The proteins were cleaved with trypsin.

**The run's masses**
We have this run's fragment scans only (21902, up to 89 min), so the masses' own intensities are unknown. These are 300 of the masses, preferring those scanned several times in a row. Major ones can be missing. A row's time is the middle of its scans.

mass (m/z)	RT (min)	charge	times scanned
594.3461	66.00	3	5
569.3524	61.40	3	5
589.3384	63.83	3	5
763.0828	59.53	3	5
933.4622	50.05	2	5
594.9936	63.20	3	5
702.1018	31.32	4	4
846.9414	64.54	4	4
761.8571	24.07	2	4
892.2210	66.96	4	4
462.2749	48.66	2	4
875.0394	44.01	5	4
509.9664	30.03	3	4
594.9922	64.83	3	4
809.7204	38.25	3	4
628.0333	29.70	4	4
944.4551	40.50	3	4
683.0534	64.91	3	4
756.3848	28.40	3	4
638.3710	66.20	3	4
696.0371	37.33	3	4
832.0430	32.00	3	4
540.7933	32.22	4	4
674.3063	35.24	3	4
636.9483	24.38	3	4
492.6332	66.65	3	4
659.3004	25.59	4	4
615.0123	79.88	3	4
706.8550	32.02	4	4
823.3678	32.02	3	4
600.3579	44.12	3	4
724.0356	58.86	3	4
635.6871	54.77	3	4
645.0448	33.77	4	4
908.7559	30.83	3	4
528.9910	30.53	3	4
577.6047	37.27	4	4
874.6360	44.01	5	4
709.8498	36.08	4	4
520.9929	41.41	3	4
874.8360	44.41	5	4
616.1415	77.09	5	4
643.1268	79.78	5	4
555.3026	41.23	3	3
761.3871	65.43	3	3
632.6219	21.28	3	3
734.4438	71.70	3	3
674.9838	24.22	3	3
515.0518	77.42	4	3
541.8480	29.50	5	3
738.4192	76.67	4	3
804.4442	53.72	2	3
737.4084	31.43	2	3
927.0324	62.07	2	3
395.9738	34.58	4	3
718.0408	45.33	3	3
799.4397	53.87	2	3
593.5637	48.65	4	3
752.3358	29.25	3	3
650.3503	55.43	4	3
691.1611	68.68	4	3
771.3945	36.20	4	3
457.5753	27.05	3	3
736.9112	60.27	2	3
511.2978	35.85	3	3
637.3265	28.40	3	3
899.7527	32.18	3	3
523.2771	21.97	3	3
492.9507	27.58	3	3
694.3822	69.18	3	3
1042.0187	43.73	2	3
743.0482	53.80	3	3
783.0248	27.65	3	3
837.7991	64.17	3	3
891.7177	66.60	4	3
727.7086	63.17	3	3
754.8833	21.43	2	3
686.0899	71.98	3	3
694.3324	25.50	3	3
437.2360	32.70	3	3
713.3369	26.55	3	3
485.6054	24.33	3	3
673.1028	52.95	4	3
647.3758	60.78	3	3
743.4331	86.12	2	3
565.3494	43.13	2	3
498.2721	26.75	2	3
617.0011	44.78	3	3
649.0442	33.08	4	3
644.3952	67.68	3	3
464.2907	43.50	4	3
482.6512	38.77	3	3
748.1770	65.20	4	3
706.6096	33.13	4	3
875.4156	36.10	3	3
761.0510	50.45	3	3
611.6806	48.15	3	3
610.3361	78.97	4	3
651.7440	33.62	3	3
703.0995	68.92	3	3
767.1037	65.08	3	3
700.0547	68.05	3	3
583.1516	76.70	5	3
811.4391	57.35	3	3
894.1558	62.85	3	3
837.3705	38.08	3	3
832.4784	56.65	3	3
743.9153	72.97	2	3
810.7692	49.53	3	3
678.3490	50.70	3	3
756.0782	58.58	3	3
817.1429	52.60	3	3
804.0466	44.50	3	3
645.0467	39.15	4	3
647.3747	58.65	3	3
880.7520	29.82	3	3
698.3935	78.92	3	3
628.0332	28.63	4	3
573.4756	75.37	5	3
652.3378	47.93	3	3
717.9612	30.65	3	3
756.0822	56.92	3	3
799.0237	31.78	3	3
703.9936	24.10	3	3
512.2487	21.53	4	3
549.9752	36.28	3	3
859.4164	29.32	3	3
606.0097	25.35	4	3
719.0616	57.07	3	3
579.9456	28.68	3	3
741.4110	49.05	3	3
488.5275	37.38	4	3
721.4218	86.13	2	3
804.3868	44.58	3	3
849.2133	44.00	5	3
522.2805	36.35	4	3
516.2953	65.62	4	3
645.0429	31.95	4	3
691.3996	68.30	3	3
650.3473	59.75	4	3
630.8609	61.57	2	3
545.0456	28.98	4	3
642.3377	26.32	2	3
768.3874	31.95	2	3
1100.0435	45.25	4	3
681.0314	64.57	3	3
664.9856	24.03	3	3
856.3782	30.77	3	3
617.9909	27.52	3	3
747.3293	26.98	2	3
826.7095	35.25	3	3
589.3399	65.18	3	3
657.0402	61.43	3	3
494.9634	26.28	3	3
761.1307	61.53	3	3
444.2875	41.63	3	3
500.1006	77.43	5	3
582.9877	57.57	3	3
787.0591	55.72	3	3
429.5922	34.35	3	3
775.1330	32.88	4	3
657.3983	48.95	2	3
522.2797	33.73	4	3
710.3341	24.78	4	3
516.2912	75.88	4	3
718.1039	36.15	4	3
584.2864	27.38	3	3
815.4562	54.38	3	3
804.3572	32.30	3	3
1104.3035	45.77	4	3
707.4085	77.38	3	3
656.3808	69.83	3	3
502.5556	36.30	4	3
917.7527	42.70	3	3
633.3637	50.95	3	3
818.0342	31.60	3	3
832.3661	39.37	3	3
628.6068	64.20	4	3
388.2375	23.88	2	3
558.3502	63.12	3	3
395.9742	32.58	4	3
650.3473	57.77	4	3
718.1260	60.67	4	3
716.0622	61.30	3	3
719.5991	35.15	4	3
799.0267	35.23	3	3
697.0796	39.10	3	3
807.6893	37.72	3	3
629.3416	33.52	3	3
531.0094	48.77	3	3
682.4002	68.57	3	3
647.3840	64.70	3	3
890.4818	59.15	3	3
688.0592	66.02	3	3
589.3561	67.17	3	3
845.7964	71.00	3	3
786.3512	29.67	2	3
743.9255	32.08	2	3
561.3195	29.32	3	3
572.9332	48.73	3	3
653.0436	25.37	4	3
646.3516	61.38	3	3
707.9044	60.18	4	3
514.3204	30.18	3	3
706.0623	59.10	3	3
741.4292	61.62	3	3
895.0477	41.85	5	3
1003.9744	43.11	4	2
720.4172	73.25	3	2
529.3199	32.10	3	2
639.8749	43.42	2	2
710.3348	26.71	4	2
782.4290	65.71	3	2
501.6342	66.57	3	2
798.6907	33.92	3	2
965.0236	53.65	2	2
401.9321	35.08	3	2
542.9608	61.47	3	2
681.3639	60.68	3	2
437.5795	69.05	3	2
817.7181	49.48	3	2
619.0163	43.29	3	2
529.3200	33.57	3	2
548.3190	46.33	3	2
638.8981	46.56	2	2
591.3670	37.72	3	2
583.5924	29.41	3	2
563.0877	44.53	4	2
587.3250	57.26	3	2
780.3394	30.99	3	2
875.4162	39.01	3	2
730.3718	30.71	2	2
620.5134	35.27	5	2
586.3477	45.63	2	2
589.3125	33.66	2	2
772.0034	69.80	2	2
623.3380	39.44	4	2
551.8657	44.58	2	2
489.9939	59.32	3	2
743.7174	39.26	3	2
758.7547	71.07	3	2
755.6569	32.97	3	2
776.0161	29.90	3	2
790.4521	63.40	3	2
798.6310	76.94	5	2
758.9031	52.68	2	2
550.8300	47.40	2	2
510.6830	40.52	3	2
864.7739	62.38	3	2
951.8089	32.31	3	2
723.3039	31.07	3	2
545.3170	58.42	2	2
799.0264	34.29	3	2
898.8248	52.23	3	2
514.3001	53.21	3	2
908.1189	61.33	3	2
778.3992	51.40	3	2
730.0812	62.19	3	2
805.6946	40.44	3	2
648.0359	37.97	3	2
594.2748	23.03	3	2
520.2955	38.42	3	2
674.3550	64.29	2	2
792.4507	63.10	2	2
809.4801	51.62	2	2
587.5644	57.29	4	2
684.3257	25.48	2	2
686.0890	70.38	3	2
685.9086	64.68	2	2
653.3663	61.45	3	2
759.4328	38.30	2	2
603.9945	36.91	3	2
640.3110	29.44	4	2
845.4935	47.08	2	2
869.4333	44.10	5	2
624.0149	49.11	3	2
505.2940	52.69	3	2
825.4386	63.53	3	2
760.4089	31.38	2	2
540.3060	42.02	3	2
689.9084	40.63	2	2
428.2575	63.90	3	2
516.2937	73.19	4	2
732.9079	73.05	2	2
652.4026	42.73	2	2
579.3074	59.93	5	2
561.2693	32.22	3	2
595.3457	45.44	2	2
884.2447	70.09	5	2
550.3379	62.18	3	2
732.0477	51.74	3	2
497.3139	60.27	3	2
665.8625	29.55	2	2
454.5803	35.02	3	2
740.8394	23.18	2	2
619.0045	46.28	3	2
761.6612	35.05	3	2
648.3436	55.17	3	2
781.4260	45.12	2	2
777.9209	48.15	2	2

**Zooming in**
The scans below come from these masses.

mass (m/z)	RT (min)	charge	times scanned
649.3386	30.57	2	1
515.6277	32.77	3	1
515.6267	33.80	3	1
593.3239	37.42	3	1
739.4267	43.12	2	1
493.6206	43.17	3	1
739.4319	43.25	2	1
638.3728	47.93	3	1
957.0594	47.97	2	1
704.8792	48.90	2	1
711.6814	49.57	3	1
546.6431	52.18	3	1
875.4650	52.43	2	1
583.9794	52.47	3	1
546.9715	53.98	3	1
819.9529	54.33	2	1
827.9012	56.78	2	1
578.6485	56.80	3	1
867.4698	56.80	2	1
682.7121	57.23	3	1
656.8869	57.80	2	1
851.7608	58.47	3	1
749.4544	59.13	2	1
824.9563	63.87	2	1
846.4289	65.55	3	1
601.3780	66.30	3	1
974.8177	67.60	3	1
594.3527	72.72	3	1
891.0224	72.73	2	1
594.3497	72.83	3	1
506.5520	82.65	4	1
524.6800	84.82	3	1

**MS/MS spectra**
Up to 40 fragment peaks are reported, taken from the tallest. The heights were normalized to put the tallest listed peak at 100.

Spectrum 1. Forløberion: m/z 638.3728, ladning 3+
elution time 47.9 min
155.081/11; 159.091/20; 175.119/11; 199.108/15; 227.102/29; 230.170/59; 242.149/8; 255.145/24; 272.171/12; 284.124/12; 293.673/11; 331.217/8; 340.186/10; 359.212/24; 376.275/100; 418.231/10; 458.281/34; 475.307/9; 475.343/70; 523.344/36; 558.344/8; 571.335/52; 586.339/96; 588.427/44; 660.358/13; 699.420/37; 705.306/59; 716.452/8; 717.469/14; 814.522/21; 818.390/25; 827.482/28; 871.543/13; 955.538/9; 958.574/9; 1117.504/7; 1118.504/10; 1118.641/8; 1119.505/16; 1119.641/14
Plausible peptides:
* (tmt)-EVQLQQSGPELVK(tmt) - 99%
Fragment annotation: y1+ 376.275, b3+ 586.339, y2+ 475.343, tag ion 230.170, y3+ 588.427, b4+ 699.420, b2+ 458.281, internal PE 227.102, b5+ 827.482, b1+ 359.212, y5+ 814.522, internal PE-CO 199.108, y4+ 717.469, y6+ 871.543, internal GPE 284.124, internal GP 155.081, internal PEL 340.186, y7+ 958.574, b6+ 955.538, a1+ 331.217, a3+ 558.344, internal QL 242.149

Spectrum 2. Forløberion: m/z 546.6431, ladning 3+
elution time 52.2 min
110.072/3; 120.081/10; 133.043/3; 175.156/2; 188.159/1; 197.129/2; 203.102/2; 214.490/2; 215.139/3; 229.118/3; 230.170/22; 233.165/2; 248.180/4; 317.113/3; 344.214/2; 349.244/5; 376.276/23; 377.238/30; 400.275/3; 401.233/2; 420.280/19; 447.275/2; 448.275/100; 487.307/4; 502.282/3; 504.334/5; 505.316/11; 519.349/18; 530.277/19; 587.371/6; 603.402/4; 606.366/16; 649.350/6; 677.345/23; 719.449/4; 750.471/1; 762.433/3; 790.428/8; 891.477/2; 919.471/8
Plausible peptides:
* (tmt)-NGEFIEITEK(tmt) - 99%
Fragment annotation: y1+ 376.276, b4+ 677.345, tag ion 230.170, b3+ 530.277, y3+ 606.366, y2+ 505.316, F immonium 120.081, b5+ 790.428, b6+ 919.471, a4+ 649.350, y4+ 719.449, y2-H2O+ 487.307, a3+ 502.282, a5+ 762.433, b1+ 344.214, b2+ 401.233, a6+ 891.477

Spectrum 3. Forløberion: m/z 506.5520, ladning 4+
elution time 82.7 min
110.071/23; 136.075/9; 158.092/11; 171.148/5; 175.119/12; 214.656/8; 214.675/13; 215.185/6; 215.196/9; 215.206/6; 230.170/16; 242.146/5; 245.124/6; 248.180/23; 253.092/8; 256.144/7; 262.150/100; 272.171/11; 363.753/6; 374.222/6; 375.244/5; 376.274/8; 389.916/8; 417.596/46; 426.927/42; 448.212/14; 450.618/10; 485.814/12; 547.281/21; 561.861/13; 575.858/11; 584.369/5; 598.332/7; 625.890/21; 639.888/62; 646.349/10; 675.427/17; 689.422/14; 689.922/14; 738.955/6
Plausible peptides:
* (tmt)-K(tmt)RPFYQVVVADSR - 99%
Fragment annotation: y2+ 262.150, b6++ 639.888, b6+++ 426.927, y5+ 547.281, tag ion 230.170, b7++ M+1 689.922, y4+ 448.212, b7++ 689.422, y1+ 175.119, b4-NH3++ 485.814, b5++ 575.858, y1-NH3+ 158.092, y6+ 646.349, Y immonium 136.075, y2-NH3+ 245.124, b2-NH3++ 363.753, b8++ 738.955

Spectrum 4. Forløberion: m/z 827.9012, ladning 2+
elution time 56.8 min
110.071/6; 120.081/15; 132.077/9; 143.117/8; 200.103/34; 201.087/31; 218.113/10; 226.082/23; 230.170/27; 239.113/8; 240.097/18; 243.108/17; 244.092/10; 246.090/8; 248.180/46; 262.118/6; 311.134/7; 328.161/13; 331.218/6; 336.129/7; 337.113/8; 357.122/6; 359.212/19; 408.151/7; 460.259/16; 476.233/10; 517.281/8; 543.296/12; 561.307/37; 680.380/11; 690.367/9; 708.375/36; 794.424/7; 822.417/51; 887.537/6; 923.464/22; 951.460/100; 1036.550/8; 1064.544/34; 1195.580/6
Plausible peptides:
* (tmt)-ETTFNELMNQQA - 99%
Fragment annotation: b6+ 951.460, b5+ 822.417, b3+ 561.307, b4+ 708.375, b7+ 1064.544, y2-H2O+ 200.103, y2-NH3+ 201.087, tag ion 230.170, internal NE-H2O 226.082, a6+ 923.464, b1+ 359.212, internal NQ 243.108, b2+ 460.259, F immonium 120.081, y3-H2O+ 328.161, b3-H2O+ 543.296, a4+ 680.380, y2+ 218.113, internal NE 244.092, b4-H2O+ 690.367, internal MN 246.090, a7+ 1036.550, a5+ 794.424, internal FN 262.118, a1+ 331.218, b8+ 1195.580

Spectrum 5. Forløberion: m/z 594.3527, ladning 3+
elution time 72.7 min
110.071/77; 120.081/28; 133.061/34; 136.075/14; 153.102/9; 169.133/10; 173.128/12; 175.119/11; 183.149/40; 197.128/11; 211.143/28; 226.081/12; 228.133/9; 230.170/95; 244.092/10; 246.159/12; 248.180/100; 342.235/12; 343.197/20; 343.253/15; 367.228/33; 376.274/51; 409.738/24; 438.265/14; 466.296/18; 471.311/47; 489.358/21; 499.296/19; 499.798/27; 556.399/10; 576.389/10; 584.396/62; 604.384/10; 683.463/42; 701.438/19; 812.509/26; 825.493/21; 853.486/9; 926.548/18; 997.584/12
Plausible peptides:
* (tmt)-LQLVENALTVQPLN - 99%
Fragment annotation: tag ion 230.170, b3+ 584.396, b2+ 471.311, b4+ 683.463, y1+ 133.061, b5+ 812.509, y3+ 343.197, b6+ 926.548, b1+ 343.253, b7+ 997.584, a3+ 556.399, y2-H2O+ 228.133

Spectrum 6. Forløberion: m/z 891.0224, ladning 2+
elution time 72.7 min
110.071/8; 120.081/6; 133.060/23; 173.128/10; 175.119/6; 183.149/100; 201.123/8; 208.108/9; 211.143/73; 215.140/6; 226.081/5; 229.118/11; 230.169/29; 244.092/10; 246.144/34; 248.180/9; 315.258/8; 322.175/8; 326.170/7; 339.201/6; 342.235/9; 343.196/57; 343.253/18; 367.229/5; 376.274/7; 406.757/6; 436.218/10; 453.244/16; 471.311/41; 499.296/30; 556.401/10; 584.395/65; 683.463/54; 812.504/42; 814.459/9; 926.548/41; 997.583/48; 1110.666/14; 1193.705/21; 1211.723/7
Same neutral mass as scan 5, in a different charge state and at about the same time. Recurring here: scan 5's b2+, b3+, b4+, b5+, b6+, b7+, y1+ and y3+.
Plausible peptides:
* (tmt)-LQLVENALTVQPLN - 99%
Fragment annotation: internal PL-CO 183.149, internal PL 211.143, b3+ 584.395, y3+ 343.196, b4+ 683.463, b7+ 997.583, b5+ 812.504, b2+ 471.311, b6+ 926.548, y2+ 246.144, tag ion 230.169, y1+ 133.060, b9-H2O+ 1193.705, b1+ 343.253, y4-H2O+ 453.244, b8+ 1110.666, y2-NH3+ 229.118, internal TV-CO 173.128, internal EN 244.092, a3+ 556.401, internal TV 201.123, a1+ 315.258, y3-NH3+ 326.170, b9+ 1211.723, internal LT 215.140, internal QPL 339.201, internal EN-H2O 226.081

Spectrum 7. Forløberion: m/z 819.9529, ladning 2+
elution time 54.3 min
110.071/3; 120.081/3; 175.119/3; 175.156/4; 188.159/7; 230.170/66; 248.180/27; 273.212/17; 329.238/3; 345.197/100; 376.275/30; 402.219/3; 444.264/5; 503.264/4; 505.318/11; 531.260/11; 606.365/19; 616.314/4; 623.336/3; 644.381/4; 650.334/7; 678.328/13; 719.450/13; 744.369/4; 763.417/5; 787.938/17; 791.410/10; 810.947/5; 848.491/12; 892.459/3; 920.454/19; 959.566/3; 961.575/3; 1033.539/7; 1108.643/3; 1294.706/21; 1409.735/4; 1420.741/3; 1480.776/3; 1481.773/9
Against scan 2, the neutral mass is about 0.98 Da heavier. The peaks in common include scan 2's y1+, y2+, y3+ and y4+. Moved by the same mass: that scan's b1+ to 345.197, b2+ to 402.219, b3+ to 531.260, b4+ to 678.328, b5+ to 791.410.
Plausible peptides:
* (tmt)-N(deam)GEFIEITEK(tmt) - 99%
Fragment annotation: b1+ 345.197, tag ion 230.170, y1+ 376.275, y9+ 1294.706, y3+ 606.365, b6+ 920.454, b4+ 678.328, y4+ 719.450, y5+ 848.491, b3+ 531.260, y2+ 505.318, b5+ 791.410, b7+ 1033.539, a4+ 650.334, prec-H2O++ 810.947, a5+ 763.417, a3+ 503.264, y7+ 1108.643, y6+ 961.575, a6+ 892.459, F immonium 120.081, b2+ 402.219

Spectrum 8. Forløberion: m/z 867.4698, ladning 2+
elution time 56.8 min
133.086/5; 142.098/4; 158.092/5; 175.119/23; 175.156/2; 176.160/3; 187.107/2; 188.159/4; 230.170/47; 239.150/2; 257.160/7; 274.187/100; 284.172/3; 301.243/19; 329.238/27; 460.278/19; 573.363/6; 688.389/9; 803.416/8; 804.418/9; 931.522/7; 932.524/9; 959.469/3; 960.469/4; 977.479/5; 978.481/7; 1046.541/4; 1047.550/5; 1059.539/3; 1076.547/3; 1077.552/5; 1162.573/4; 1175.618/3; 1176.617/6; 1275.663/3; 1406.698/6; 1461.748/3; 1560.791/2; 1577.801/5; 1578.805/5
Plausible peptides:
* (tmt)-VMIDDSSVVIGDVR - 99%
Fragment annotation: y2+ 274.187, tag ion 230.170, b1+ 329.238, y1+ 175.119, b2+ 460.278, a1+ 301.243, b4+ 688.389, b5+ 803.416, y9+ 931.522, y2-NH3+ 257.160, b3+ 573.363, y1-NH3+ 158.092, b7+ 977.479, y10+ M+1 1047.550, y10+ 1046.541, b8+ 1076.547, b7-H2O+ 959.469, b9+ 1175.618, internal SV 187.107

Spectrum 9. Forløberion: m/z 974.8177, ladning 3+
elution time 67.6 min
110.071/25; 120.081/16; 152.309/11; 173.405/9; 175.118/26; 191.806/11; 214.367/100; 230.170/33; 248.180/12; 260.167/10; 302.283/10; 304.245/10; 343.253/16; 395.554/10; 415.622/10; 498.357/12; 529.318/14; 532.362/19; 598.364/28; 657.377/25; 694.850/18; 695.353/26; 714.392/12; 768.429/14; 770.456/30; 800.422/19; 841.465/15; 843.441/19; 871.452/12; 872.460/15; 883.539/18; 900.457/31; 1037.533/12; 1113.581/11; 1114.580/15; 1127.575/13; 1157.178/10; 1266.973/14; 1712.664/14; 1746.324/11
Plausible peptides:
* (tmt)-IENQEGLNNFDEILEASDGIM(ox)VAR - 85%
Fragment annotation: tag ion 230.170, b6+ 900.457, y6-CH4SO+ 598.364, y1+ 175.118, y8-CH4SO+ 800.422, b5+ 843.441, b1+ 343.253, F immonium 120.081, a6+ 872.460, y11-CH4SO+ M+1 1114.580, b8+ 1127.575, b4+ 714.392, y11-CH4SO+ 1113.581
Probable second peptide in the scan: (tmt)-IADQLIVGGGIANTFIAAQGHDVGK(tmt), 3+, precursor 975.22. Ions: b3+ 529.318, y3+ 532.362, b4+ 657.377, b5+ 770.456, y6+ 841.465, b6+ 883.539

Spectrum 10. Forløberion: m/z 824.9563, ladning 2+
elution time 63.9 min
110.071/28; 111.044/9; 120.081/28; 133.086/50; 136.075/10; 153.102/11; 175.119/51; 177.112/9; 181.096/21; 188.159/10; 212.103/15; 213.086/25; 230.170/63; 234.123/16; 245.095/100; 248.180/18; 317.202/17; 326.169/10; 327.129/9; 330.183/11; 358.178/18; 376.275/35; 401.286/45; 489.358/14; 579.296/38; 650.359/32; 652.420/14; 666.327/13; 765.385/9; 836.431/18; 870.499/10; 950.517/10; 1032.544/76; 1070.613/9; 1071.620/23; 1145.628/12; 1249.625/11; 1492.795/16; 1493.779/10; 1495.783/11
Plausible peptides:
* (tmt)-SFDSLGLSPDILR - 99%
Fragment annotation: tag ion 230.170, y1+ 175.119, y3+ 401.286, b3+ 579.296, F immonium 120.081, b6+ 836.431, b1+ 317.202, b4+ 666.327, internal PDI 326.169, y8+ 870.499, y10+ 1070.613

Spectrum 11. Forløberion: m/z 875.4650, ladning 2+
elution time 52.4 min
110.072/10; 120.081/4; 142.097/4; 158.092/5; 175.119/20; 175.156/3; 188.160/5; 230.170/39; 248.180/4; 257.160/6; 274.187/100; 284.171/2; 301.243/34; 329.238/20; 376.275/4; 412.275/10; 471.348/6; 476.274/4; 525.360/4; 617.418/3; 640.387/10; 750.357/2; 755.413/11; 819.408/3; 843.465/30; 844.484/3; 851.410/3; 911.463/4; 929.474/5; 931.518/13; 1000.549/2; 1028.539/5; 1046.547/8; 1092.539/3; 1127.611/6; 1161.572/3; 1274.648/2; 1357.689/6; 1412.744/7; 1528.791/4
Against scan 8, this peptide measures about 15.99 Da heavier. The peaks in common include that scan's b1+, y1+, y2+, y9+ and y10+. Moved by the same mass: that scan's b2+ to 476.274, b5+ to 819.408, b8+ to 1092.539.
Plausible peptides:
* (tmt)-VM(ox)IDDSSVVIGDVR - 99%
Fragment annotation: y2+ 274.187, tag ion 230.170, a1+ 301.243, prec-CH4SO++ 843.465, y1+ 175.119, b1+ 329.238, y9+ 931.518, b5-CH4SO+ 755.413, b2-CH4SO+ 412.275, b4-CH4SO+ 640.387, y10+ 1046.547, b12-CH4SO+ 1412.744, y13-CH4SO+ 1357.689, y2-NH3+ 257.160, b9-CH4SO+ 1127.611, y1-NH3+ 158.092, b7-CH4SO+ 929.474, y10-H2O+ 1028.539, b2+ 476.274, b3-CH4SO+ 525.360, y8+ 844.484, y11+ 1161.572, b5+ 819.408, b8+ 1092.539, y12+ 1274.648

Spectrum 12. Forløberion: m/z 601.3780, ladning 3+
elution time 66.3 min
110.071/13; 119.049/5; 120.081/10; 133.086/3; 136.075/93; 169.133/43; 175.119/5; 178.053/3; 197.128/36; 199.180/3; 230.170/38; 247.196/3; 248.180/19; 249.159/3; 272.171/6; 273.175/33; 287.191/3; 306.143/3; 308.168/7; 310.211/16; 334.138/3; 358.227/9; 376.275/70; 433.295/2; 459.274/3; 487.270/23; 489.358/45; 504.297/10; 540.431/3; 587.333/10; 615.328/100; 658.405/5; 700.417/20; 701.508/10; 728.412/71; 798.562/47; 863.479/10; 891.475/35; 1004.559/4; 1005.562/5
Plausible peptides:
* (tmt)-GAEQIYIPVLIK(tmt) - 99%
Fragment annotation: b4+ 615.328, Y immonium 136.075, b5+ 728.412, y1+ 376.275, y5+ 798.562, y2+ 489.358, internal PV-CO 169.133, tag ion 230.170, internal PV 197.128, b6+ 891.475, b3+ 487.270, a5+ 700.417, internal IPV 310.211, a6+ 863.479, a4+ 587.333, y4+ 701.508, b2+ 358.227, b7+ 1004.559, b1+ 287.191, a3+ 459.274

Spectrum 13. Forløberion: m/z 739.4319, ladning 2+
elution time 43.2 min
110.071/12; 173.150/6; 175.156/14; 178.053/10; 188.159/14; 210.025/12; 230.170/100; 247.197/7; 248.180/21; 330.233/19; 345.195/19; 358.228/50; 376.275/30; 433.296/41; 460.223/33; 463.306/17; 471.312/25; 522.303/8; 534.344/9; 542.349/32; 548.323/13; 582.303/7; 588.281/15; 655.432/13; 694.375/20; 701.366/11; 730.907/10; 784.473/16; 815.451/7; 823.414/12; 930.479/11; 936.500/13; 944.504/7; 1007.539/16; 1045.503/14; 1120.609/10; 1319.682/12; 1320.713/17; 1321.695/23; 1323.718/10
Plausible peptides:
* (tmt)-QLALEC(cam)ASK(tmt) - 90%
Fragment annotation: tag ion 230.170, b1+ 358.228, b3+ 542.349, y1+ 376.275, b2+ 471.312, y4+ 694.375, a1+ 330.233, y2+ 463.306, b5+ 784.473, y7+ 1007.539, y6+ 936.500, b4+ 655.432, y5+ 823.414, prec-NH3++ 730.907, y3+ 534.344, b6+ 944.504

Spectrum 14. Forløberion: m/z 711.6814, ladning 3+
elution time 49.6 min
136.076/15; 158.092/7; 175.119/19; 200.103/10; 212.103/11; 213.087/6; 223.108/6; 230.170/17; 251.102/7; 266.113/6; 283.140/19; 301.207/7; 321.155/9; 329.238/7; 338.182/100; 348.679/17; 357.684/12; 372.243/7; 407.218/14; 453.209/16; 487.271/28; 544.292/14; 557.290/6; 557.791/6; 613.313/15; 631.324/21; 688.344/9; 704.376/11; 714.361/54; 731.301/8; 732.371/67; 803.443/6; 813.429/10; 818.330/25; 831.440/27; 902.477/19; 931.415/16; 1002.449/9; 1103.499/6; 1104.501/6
Plausible peptides:
* (tmt)-AADGSTVAQTALSYDDYR - 99%
Fragment annotation: y2+ 338.182, b6+ 732.371, b6-H2O+ 714.361, b3+ 487.271, b7+ 831.440, y6+ 818.330, b5+ 631.324, y1+ 175.119, b8+ 902.477, tag ion 230.170, y7+ 931.415, y3+ 453.209, b5-H2O+ 613.313, Y immonium 136.076, b4+ 544.292, a6+ 704.376, b7-H2O+ 813.429, internal AQ 200.103, y8+ 1002.449, y2-NH3+ 321.155, y5+ 731.301, b1+ 301.207, y1-NH3+ 158.092, b2+ 372.243, internal SY 251.102, a7+ 803.443, y9+ M+1 1104.501, y9+ 1103.499, internal SY-CO 223.108

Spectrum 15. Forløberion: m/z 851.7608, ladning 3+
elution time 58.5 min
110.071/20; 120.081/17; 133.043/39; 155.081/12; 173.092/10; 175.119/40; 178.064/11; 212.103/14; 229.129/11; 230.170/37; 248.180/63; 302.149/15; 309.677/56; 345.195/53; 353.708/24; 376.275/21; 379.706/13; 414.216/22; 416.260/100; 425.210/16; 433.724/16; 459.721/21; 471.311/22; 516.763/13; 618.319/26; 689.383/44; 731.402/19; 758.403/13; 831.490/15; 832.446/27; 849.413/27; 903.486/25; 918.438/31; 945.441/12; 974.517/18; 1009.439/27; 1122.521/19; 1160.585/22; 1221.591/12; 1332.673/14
Plausible peptides:
* (tmt)-IQM(ox)AC(cam)C(cam)LVATGEAATISDGLAR - 99%
Fragment annotation: y4+ 416.260, b4+ 689.383, y1+ 175.119, C(cam) immonium 133.043, tag ion 230.170, b6+ 1009.439, y8+ 832.446, b5+ 849.413, y6+ 618.319, y9+ 903.486, y12+ 1160.585, b2+ 471.311, y7+ 731.402, b7+ 1122.521, y10+ 974.517, y14+ 1332.673, b8+ 1221.591, internal AT-H2O 155.081, b6-CH4SO+ 945.441, y2-NH3+ 229.129, internal AT 173.092

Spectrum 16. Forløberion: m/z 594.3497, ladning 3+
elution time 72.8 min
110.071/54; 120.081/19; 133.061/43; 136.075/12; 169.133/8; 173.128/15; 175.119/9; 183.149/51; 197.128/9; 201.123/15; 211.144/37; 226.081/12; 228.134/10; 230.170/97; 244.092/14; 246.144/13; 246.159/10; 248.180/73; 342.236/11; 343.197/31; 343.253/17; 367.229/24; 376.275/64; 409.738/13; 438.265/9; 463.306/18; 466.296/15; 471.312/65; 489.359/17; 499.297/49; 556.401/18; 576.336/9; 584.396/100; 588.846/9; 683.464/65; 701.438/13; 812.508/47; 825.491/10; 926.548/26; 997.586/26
Same neutral mass as scan 6, at another charge and at about the same time. Recurring here: scan 6's b3+, b4+, b5+, b6+, b7+, y1+, y2+ and y3+.
Plausible peptides:
* (tmt)-LQLVENALTVQPLN - 99%
Fragment annotation: b3+ 584.396, tag ion 230.170, b4+ 683.464, b2+ 471.312, b5+ 812.508, y1+ 133.061, y3+ 343.197, b7+ 997.586, b6+ 926.548, a3+ 556.401, b1+ 343.253, y2+ 246.144, y2-H2O+ 228.134

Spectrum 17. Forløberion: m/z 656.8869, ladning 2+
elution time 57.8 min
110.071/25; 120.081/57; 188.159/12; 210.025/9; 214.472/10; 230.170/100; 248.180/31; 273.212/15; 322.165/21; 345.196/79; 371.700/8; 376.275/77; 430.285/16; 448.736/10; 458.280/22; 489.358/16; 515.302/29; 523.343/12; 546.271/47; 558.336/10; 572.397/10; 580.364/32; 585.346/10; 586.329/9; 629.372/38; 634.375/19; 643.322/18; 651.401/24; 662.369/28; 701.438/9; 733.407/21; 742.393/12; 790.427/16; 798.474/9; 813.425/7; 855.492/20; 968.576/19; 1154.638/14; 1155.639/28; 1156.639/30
Plausible peptides:
* (tmt)-DLGFAGFK(tmt) - 99%
Fragment annotation: tag ion 230.170, b1+ 345.196, y1+ 376.275, F immonium 120.081, y3+ 580.364, b3+ 515.302, b4+ 662.369, y4+ 651.401, b2+ 458.280, b5+ 733.407, y6+ 855.492, y4-NH3+ 634.375, y7+ 968.576, a2+ 430.285, b6+ 790.427, y2+ 523.343, y5+ 798.474
Probable second peptide in the scan: (tmt)-SNDPVATAFAEM(ox)LK(tmt), 3+, precursor 656.69. Ions: y2+ 489.358, b3+ 546.271, b4+ 643.322, b5+ 742.393, b6+ 813.425

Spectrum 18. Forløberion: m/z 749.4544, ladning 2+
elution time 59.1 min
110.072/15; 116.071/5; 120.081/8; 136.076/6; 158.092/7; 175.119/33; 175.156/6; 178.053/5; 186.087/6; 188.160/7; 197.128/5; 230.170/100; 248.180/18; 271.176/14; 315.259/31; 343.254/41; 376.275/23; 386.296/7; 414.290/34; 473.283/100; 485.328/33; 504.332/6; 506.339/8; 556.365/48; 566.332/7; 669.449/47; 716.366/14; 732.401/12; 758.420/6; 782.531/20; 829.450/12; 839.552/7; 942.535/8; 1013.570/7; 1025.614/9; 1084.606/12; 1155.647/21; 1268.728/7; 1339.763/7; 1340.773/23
Plausible peptides:
* (tmt)-LAAALIGADGQIR - 99%
Fragment annotation: y4+ 473.283, tag ion 230.170, b4+ 556.365, b5+ 669.449, b1+ 343.254, b2+ 414.290, b3+ 485.328, y1+ 175.119, a1+ 315.259, y12+ 1155.647, b6+ 782.531, y7+ 716.366, y2-NH3+ 271.176, y11+ 1084.606, y8+ 829.450, b9+ 1025.614, y9+ 942.535, y1-NH3+ 158.092, y10+ 1013.570, b7+ 839.552, a2+ 386.296, internal GQ 186.087

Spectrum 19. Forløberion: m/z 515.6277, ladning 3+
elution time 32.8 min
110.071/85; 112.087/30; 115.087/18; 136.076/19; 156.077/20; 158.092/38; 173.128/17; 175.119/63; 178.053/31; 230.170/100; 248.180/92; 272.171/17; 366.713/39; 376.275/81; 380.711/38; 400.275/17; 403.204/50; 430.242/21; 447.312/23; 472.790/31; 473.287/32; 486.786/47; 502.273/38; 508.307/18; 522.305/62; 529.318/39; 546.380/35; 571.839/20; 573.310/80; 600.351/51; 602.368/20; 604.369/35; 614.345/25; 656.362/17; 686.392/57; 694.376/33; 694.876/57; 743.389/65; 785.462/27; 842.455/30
Plausible peptides:
* (tmt)-STRGEVLAVGNGR - 99%
Fragment annotation: tag ion 230.170, y6+ 573.310, b5-NH3+ 743.389, y1+ 175.119, b8++ 522.305, y7+ 686.392, b10++ 600.351, y4+ 403.204, b7++ 486.786, b5++ 380.711, y5+ 502.273, y1-NH3+ 158.092, R-NH3 immonium 112.087, b6-NH3+ 842.455, y8+ 785.462, b4-NH3+ 614.345, b6++ 430.242, b9++ 571.839

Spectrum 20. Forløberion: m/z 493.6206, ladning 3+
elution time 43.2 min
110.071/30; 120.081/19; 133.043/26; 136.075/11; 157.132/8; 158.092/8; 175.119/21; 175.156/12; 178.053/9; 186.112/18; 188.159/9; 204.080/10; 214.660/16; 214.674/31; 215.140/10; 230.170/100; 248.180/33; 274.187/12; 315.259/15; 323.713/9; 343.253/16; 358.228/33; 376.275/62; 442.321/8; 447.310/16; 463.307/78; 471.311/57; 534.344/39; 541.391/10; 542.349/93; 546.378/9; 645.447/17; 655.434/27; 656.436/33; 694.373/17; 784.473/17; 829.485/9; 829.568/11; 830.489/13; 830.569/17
Plausible peptides:
* (tmt)-QLALEC(cam)ASK(tmt) selected as M+1 - 99%
Fragment annotation: tag ion 230.170, b3+ 542.349, y2+ 463.307, y1+ 376.275, b2+ 471.311, y3+ 534.344, b4+ M+1 656.436, b1+ 358.228, b4+ 655.434, C(cam) immonium 133.043, y4+ 694.373, b5+ 784.473

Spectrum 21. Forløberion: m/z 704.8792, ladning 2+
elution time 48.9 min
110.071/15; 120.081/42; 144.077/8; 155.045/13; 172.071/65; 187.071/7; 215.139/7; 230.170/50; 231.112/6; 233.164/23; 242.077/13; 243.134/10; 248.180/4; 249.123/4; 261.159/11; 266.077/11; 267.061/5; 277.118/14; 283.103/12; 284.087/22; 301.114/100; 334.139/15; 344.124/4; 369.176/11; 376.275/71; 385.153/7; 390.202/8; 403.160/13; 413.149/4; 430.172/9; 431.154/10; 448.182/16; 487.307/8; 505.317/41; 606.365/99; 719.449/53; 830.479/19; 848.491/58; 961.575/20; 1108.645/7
Relative to scan 2, the neutral mass is about 229.16 Da lighter. Shared peaks include that scan's y1+, y2+, y3+ and y4+. Shifted by that mass: that scan's b2+ to 172.071, b3+ to 301.114, b4+ to 448.182.
Plausible peptides:
* NGEFIEITEK(tmt) - 99%
Fragment annotation: b3+ 301.114, y3+ 606.365, y1+ 376.275, b2+ 172.071, y5+ 848.491, y4+ 719.449, tag ion 230.170, F immonium 120.081, y2+ 505.317, internal FI-CO 233.164, b3-NH3+ 284.087, y6+ 961.575, y5-H2O+ 830.479, b4+ 448.182, internal GEF 334.139, internal EF 277.118, b2-NH3+ 155.045, b3-H2O+ 283.103, internal FI 261.159, internal IE 243.134, b4-NH3+ 431.154, b4-H2O+ 430.172, a2+ 144.077, y2-H2O+ 487.307, internal EFI 390.202, y7+ 1108.645, internal IT 215.139, internal GE 187.071, internal EF-CO 249.123

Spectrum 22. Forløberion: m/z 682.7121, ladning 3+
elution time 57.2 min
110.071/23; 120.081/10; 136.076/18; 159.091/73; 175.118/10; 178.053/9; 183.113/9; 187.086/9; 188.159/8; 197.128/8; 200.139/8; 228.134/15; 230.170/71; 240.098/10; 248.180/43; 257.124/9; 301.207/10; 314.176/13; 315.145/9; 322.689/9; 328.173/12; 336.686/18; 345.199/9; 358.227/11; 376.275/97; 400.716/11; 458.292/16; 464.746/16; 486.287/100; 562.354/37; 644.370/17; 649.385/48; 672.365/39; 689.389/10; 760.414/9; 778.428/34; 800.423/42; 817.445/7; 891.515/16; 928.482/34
Plausible peptides:
* (tmt)-AGQWQQVQLESWK(tmt) - 99%
Fragment annotation: b3+ 486.287, y1+ 376.275, W immonium 159.091, tag ion 230.170, y3+ 649.385, b5+ 800.423, b4+ 672.365, y2+ 562.354, b6+ 928.482, y4+ 778.428, a4+ 644.370, y5+ 891.515, a3+ 458.292, internal QV 228.134, b2+ 358.227, b1+ 301.207, internal QW 315.145, y4-H2O+ 760.414, internal QQ 257.124, internal QV-CO 200.139

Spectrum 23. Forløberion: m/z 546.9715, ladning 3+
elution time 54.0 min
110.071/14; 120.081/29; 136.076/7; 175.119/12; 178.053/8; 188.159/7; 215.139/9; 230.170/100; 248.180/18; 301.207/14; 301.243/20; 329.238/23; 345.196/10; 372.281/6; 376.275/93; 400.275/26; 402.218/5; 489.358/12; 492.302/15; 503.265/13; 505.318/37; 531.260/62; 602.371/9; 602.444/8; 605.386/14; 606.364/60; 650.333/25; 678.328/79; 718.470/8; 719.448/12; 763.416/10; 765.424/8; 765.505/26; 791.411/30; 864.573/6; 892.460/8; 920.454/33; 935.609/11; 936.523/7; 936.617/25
The same neutral mass as scan 7, in a different charge state and at about the same time. Recurring here: scan 7's b3+, b4+, b5+, b6+, y1+, y2+, y3+ and y4+.
Plausible peptides:
* (tmt)-N(deam)GEFIEITEK(tmt) - 99%
Fragment annotation: tag ion 230.170, y1+ 376.275, b4+ 678.328, b3+ 531.260, y3+ 606.364, y2+ 505.318, b6+ 920.454, b5+ 791.411, F immonium 120.081, a4+ 650.333, a3+ 503.265, y4+ 719.448, a5+ 763.416, b1+ 345.196, internal IT 215.139, a6+ 892.460, b2+ 402.218

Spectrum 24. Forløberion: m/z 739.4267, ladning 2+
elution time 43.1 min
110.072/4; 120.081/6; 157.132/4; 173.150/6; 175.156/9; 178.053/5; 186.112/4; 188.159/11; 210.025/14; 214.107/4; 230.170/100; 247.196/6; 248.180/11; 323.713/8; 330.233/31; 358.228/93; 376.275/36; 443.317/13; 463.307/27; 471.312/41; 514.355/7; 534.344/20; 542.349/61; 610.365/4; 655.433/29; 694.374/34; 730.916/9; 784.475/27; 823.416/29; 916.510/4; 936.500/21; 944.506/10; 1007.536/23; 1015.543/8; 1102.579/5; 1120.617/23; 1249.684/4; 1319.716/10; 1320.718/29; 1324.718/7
The same precursor as scan 13 and at about the same time. Recurring here: scan 13's b6+, y1+, y2+, y3+, y4+, y5+, y6+ and y7+.
Plausible peptides:
* (tmt)-QLALEC(cam)ASK(tmt) - 99%
Fragment annotation: tag ion 230.170, b1+ 358.228, b3+ 542.349, b2+ 471.312, y1+ 376.275, y4+ 694.374, a1+ 330.233, b4+ 655.433, y5+ 823.416, y2+ 463.307, b5+ 784.475, y8+ 1120.617, y7+ 1007.536, y6+ 936.500, y3+ 534.344, a2+ 443.317, b6+ 944.506, prec-NH3++ 730.916, b7+ 1015.543, a3+ 514.355, b8+ 1102.579, a6+ 916.510

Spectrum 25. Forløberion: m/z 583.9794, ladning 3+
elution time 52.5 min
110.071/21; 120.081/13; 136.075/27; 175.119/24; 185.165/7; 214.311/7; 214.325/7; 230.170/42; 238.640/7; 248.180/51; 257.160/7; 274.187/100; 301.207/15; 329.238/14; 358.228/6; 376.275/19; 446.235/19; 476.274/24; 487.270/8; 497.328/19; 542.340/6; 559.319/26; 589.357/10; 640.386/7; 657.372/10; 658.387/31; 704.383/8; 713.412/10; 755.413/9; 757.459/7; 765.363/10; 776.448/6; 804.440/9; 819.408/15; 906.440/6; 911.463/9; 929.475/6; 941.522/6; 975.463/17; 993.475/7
Same neutral mass as scan 11, in a different charge state and at about the same time. The peaks in common include that scan's b1+, b2+, b5+, y1+ and y2+.
Plausible peptides:
* (tmt)-VM(ox)IDDSSVVIGDVR - 99%
Fragment annotation: y2+ 274.187, tag ion 230.170, y6+ 658.387, y5+ 559.319, b2+ 476.274, y1+ 175.119, y4+ 446.235, b7-H2O+ 975.463, b5+ 819.408, b1+ 329.238, b3+ 589.357, b5-CH4SO+ 755.413, b4+ 704.383, b7+ 993.475, b4-CH4SO+ 640.386, y7+ 757.459, y2-NH3+ 257.160, b6+ 906.440, b7-CH4SO+ 929.475

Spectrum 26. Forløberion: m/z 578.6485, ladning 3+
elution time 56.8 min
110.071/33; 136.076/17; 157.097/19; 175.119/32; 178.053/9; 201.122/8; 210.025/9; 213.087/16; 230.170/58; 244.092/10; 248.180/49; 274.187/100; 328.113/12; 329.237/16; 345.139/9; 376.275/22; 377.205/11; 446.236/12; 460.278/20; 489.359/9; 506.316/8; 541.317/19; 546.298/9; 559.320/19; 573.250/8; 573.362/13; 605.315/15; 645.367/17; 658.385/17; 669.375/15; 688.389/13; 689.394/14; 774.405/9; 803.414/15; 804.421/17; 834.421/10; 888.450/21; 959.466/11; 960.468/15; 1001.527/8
The same neutral mass as scan 8, at another charge and at about the same time. Recurring here: scan 8's b1+, b2+, b3+, b4+, b5+, y1+ and y2+.
Plausible peptides:
* (tmt)-VMIDDSSVVIGDVR - 99%
Fragment annotation: y2+ 274.187, tag ion 230.170, y1+ 175.119, b2+ 460.278, y5+ 559.320, y6+ 658.385, b1+ 329.237, b5+ 803.414, b4+ 688.389, b3+ 573.362, y4+ 446.236, b7-H2O+ 959.466

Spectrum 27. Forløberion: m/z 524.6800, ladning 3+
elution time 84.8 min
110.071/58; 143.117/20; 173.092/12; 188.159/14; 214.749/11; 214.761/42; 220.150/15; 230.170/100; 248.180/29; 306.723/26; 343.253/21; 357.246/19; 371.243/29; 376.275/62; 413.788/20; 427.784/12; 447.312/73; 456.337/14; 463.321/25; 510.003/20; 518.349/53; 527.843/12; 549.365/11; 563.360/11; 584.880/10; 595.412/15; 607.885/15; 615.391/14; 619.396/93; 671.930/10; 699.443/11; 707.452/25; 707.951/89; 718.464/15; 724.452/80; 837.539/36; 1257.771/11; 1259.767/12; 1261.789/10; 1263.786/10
Plausible peptides:
* (tmt)-IIRELVTAAK(tmt) - 99%
Fragment annotation: tag ion 230.170, y4+ 619.396, b4-NH3+ 724.452, y2+ 447.312, y1+ 376.275, y3+ 518.349, b5-NH3+ 837.539, b4++ 371.243, b3++ 306.723, b1+ 343.253, y5+ 718.464, b3-NH3+ 595.412, b2+ 456.337, y9++ 615.391, b5++ 427.784, b7++ 527.843, internal TA 173.092, b8++ 563.360

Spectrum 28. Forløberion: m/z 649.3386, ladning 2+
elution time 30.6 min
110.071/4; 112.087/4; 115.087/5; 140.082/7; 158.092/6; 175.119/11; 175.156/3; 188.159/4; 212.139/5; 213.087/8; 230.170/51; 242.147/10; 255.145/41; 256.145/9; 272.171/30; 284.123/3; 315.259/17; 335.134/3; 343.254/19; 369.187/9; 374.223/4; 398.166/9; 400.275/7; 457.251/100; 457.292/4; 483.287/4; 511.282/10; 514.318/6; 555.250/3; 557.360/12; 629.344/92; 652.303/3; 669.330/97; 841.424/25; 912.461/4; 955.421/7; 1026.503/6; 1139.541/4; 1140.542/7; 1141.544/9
Plausible peptides:
* (tmt)-LGGGDPDANPR - 99%
Fragment annotation: y4+ 457.251, y6+ 669.330, b5+ 629.344, tag ion 230.170, y2-NH3+ 255.145, y2+ 272.171, b7+ 841.424, b1+ 343.254, a1+ 315.259, y1+ 175.119, internal PDAN 398.166, y3-NH3+ 369.187, internal DP 213.087, b2+ 400.275, y10+ 955.421, y1-NH3+ 158.092, b4+ 514.318, b9+ 1026.503, R-NH3 immonium 112.087, b3+ 457.292, b8+ 912.461, y6-NH3+ 652.303, internal PDA 284.123, y5-NH3+ 555.250

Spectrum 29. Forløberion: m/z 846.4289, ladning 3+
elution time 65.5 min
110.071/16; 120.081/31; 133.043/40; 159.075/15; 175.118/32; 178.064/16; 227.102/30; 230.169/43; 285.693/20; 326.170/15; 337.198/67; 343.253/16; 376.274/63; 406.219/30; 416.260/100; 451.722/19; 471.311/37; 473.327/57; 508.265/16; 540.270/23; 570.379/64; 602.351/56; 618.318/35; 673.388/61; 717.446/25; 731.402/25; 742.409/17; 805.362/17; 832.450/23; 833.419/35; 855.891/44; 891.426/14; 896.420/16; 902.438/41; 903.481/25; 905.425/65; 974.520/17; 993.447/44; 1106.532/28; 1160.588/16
Compared with scan 15, this peptide measures about 16.00 Da lighter. Recurring here: that scan's y1+, y4+, y6+, y7+, y8+, y9+, y10+ and y12+. Moved by the same mass: that scan's b4+ to 673.388, b5+ to 833.419, b6+ to 993.447, b7+ to 1106.532.
Plausible peptides:
* (tmt)-IQMAC(cam)C(cam)LVATGEAATISDGLAR - 99%
Fragment annotation: y4+ 416.260, b4+ 673.388, b3+ 602.351, b6+ 993.447, tag ion 230.169, C(cam) immonium 133.043, b2+ 471.311, y6+ 618.318, b5+ 833.419, y1+ 175.118, b7+ 1106.532, y9+ 903.481, y7+ 731.402, y8+ 832.450, y10+ 974.520, b1+ 343.253, y12+ 1160.588, internal TG 159.075

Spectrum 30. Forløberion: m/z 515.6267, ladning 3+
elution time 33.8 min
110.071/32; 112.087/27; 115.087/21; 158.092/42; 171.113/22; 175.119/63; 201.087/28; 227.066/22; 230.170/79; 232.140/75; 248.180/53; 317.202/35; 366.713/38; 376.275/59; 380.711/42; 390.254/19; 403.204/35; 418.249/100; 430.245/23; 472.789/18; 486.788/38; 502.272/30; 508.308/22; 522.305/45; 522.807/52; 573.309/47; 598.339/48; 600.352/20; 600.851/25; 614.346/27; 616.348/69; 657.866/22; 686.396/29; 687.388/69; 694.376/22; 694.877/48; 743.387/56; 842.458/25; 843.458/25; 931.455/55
The same precursor as scan 19. Shared peaks include that scan's b7++, b8++, b10++, y1+, y4+, y5+, y6+ and y7+.
Plausible peptides:
* (tmt)-STRGEVLAVGNGR - 99%
Fragment annotation: b2+ 418.249, tag ion 230.170, y2+ 232.140, y1+ 175.119, b5-NH3+ 743.387, b8++ M+1 522.807, y6+ 573.309, b8++ 522.305, b5++ 380.711, y1-NH3+ 158.092, b7++ 486.788, b1+ 317.202, y4+ 403.204, y5+ 502.272, y7+ 686.396, R-NH3 immonium 112.087, b4-NH3+ 614.346, b10++ M+1 600.851, b6-NH3+ M+1 843.458, b6-NH3+ 842.458, b6++ 430.245, internal AV 171.113, b10++ 600.352, a2+ 390.254

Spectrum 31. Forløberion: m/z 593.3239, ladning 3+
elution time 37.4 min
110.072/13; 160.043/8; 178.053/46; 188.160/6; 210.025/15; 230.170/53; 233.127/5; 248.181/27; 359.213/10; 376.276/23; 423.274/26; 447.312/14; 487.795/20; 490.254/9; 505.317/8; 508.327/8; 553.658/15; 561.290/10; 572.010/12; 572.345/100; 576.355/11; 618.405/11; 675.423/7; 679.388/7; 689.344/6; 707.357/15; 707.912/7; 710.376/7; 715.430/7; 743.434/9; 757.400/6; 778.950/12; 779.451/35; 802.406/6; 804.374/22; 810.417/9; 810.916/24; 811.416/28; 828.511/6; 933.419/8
Plausible peptides:
* (tmt)-EMAQDELREAK(tmt) - 99%
Fragment annotation: tag ion 230.170, y5++ 423.274, y1+ 376.276, b5+ 804.374, y6++ 487.795, y2+ 447.312, y3+ 576.355, b3+ 561.290, b1+ 359.213, b2+ 490.254, b6+ 933.419, y10++ 710.376, y4-NH3+ 715.430, y5-NH3+ 828.511, b4+ 689.344

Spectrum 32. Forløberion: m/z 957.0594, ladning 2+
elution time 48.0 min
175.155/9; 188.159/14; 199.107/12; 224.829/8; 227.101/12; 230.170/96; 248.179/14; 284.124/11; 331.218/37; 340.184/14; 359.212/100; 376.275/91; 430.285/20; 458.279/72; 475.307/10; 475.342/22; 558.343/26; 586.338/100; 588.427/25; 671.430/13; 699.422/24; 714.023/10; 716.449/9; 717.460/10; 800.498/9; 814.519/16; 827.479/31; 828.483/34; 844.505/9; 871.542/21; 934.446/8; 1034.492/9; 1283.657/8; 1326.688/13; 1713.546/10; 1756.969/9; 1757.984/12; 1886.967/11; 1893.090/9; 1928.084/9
The same neutral mass as scan 1, at another charge and at about the same time. Recurring here: that scan's b3+, b4+, b5+, y1+, y2+, y3+, y5+ and y6+.
Plausible peptides:
* (tmt)-EVQLQQSGPELVK(tmt) - 99%
Fragment annotation: b3+ 586.338, b1+ 359.212, tag ion 230.170, y1+ 376.275, b2+ 458.279, a1+ 331.218, b5+ 827.479, a3+ 558.343, y3+ 588.427, b4+ 699.422, y2+ 475.342, y6+ 871.542, a2+ 430.285, y5+ 814.519, internal PEL 340.184, a4+ 671.430, internal PE-CO 199.107, internal PE 227.101, internal GPE 284.124

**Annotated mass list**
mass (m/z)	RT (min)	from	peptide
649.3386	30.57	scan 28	(tmt)-LGGGDPDANPR
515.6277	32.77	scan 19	(tmt)-STRGEVLAVGNGR
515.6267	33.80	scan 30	(tmt)-STRGEVLAVGNGR
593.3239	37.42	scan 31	(tmt)-EMAQDELREAK(tmt)
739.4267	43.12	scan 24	(tmt)-QLALEC(cam)ASK(tmt)
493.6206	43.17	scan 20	(tmt)-QLALEC(cam)ASK(tmt) selected as M+1
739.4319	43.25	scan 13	(tmt)-QLALEC(cam)ASK(tmt)
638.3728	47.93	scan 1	(tmt)-EVQLQQSGPELVK(tmt)
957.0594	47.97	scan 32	(tmt)-EVQLQQSGPELVK(tmt)
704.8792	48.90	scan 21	NGEFIEITEK(tmt)
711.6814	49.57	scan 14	(tmt)-AADGSTVAQTALSYDDYR
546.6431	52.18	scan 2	(tmt)-NGEFIEITEK(tmt)
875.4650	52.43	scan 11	(tmt)-VM(ox)IDDSSVVIGDVR
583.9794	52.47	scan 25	(tmt)-VM(ox)IDDSSVVIGDVR
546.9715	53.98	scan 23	(tmt)-N(deam)GEFIEITEK(tmt)
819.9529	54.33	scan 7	(tmt)-N(deam)GEFIEITEK(tmt)
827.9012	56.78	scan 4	(tmt)-ETTFNELMNQQA
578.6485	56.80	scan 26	(tmt)-VMIDDSSVVIGDVR
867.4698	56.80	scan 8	(tmt)-VMIDDSSVVIGDVR
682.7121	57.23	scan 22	(tmt)-AGQWQQVQLESWK(tmt)
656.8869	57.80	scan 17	(tmt)-DLGFAGFK(tmt)
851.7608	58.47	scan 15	(tmt)-IQM(ox)AC(cam)C(cam)LVATGEAATISDGLAR
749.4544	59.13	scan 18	(tmt)-LAAALIGADGQIR
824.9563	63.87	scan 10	(tmt)-SFDSLGLSPDILR
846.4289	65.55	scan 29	(tmt)-IQMAC(cam)C(cam)LVATGEAATISDGLAR
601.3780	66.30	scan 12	(tmt)-GAEQIYIPVLIK(tmt)
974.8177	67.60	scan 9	(tmt)-IENQEGLNNFDEILEASDGIM(ox)VAR
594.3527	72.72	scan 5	(tmt)-LQLVENALTVQPLN
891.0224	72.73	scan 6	(tmt)-LQLVENALTVQPLN
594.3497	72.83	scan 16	(tmt)-LQLVENALTVQPLN
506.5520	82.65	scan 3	(tmt)-K(tmt)RPFYQVVVADSR
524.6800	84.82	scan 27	(tmt)-IIRELVTAAK(tmt)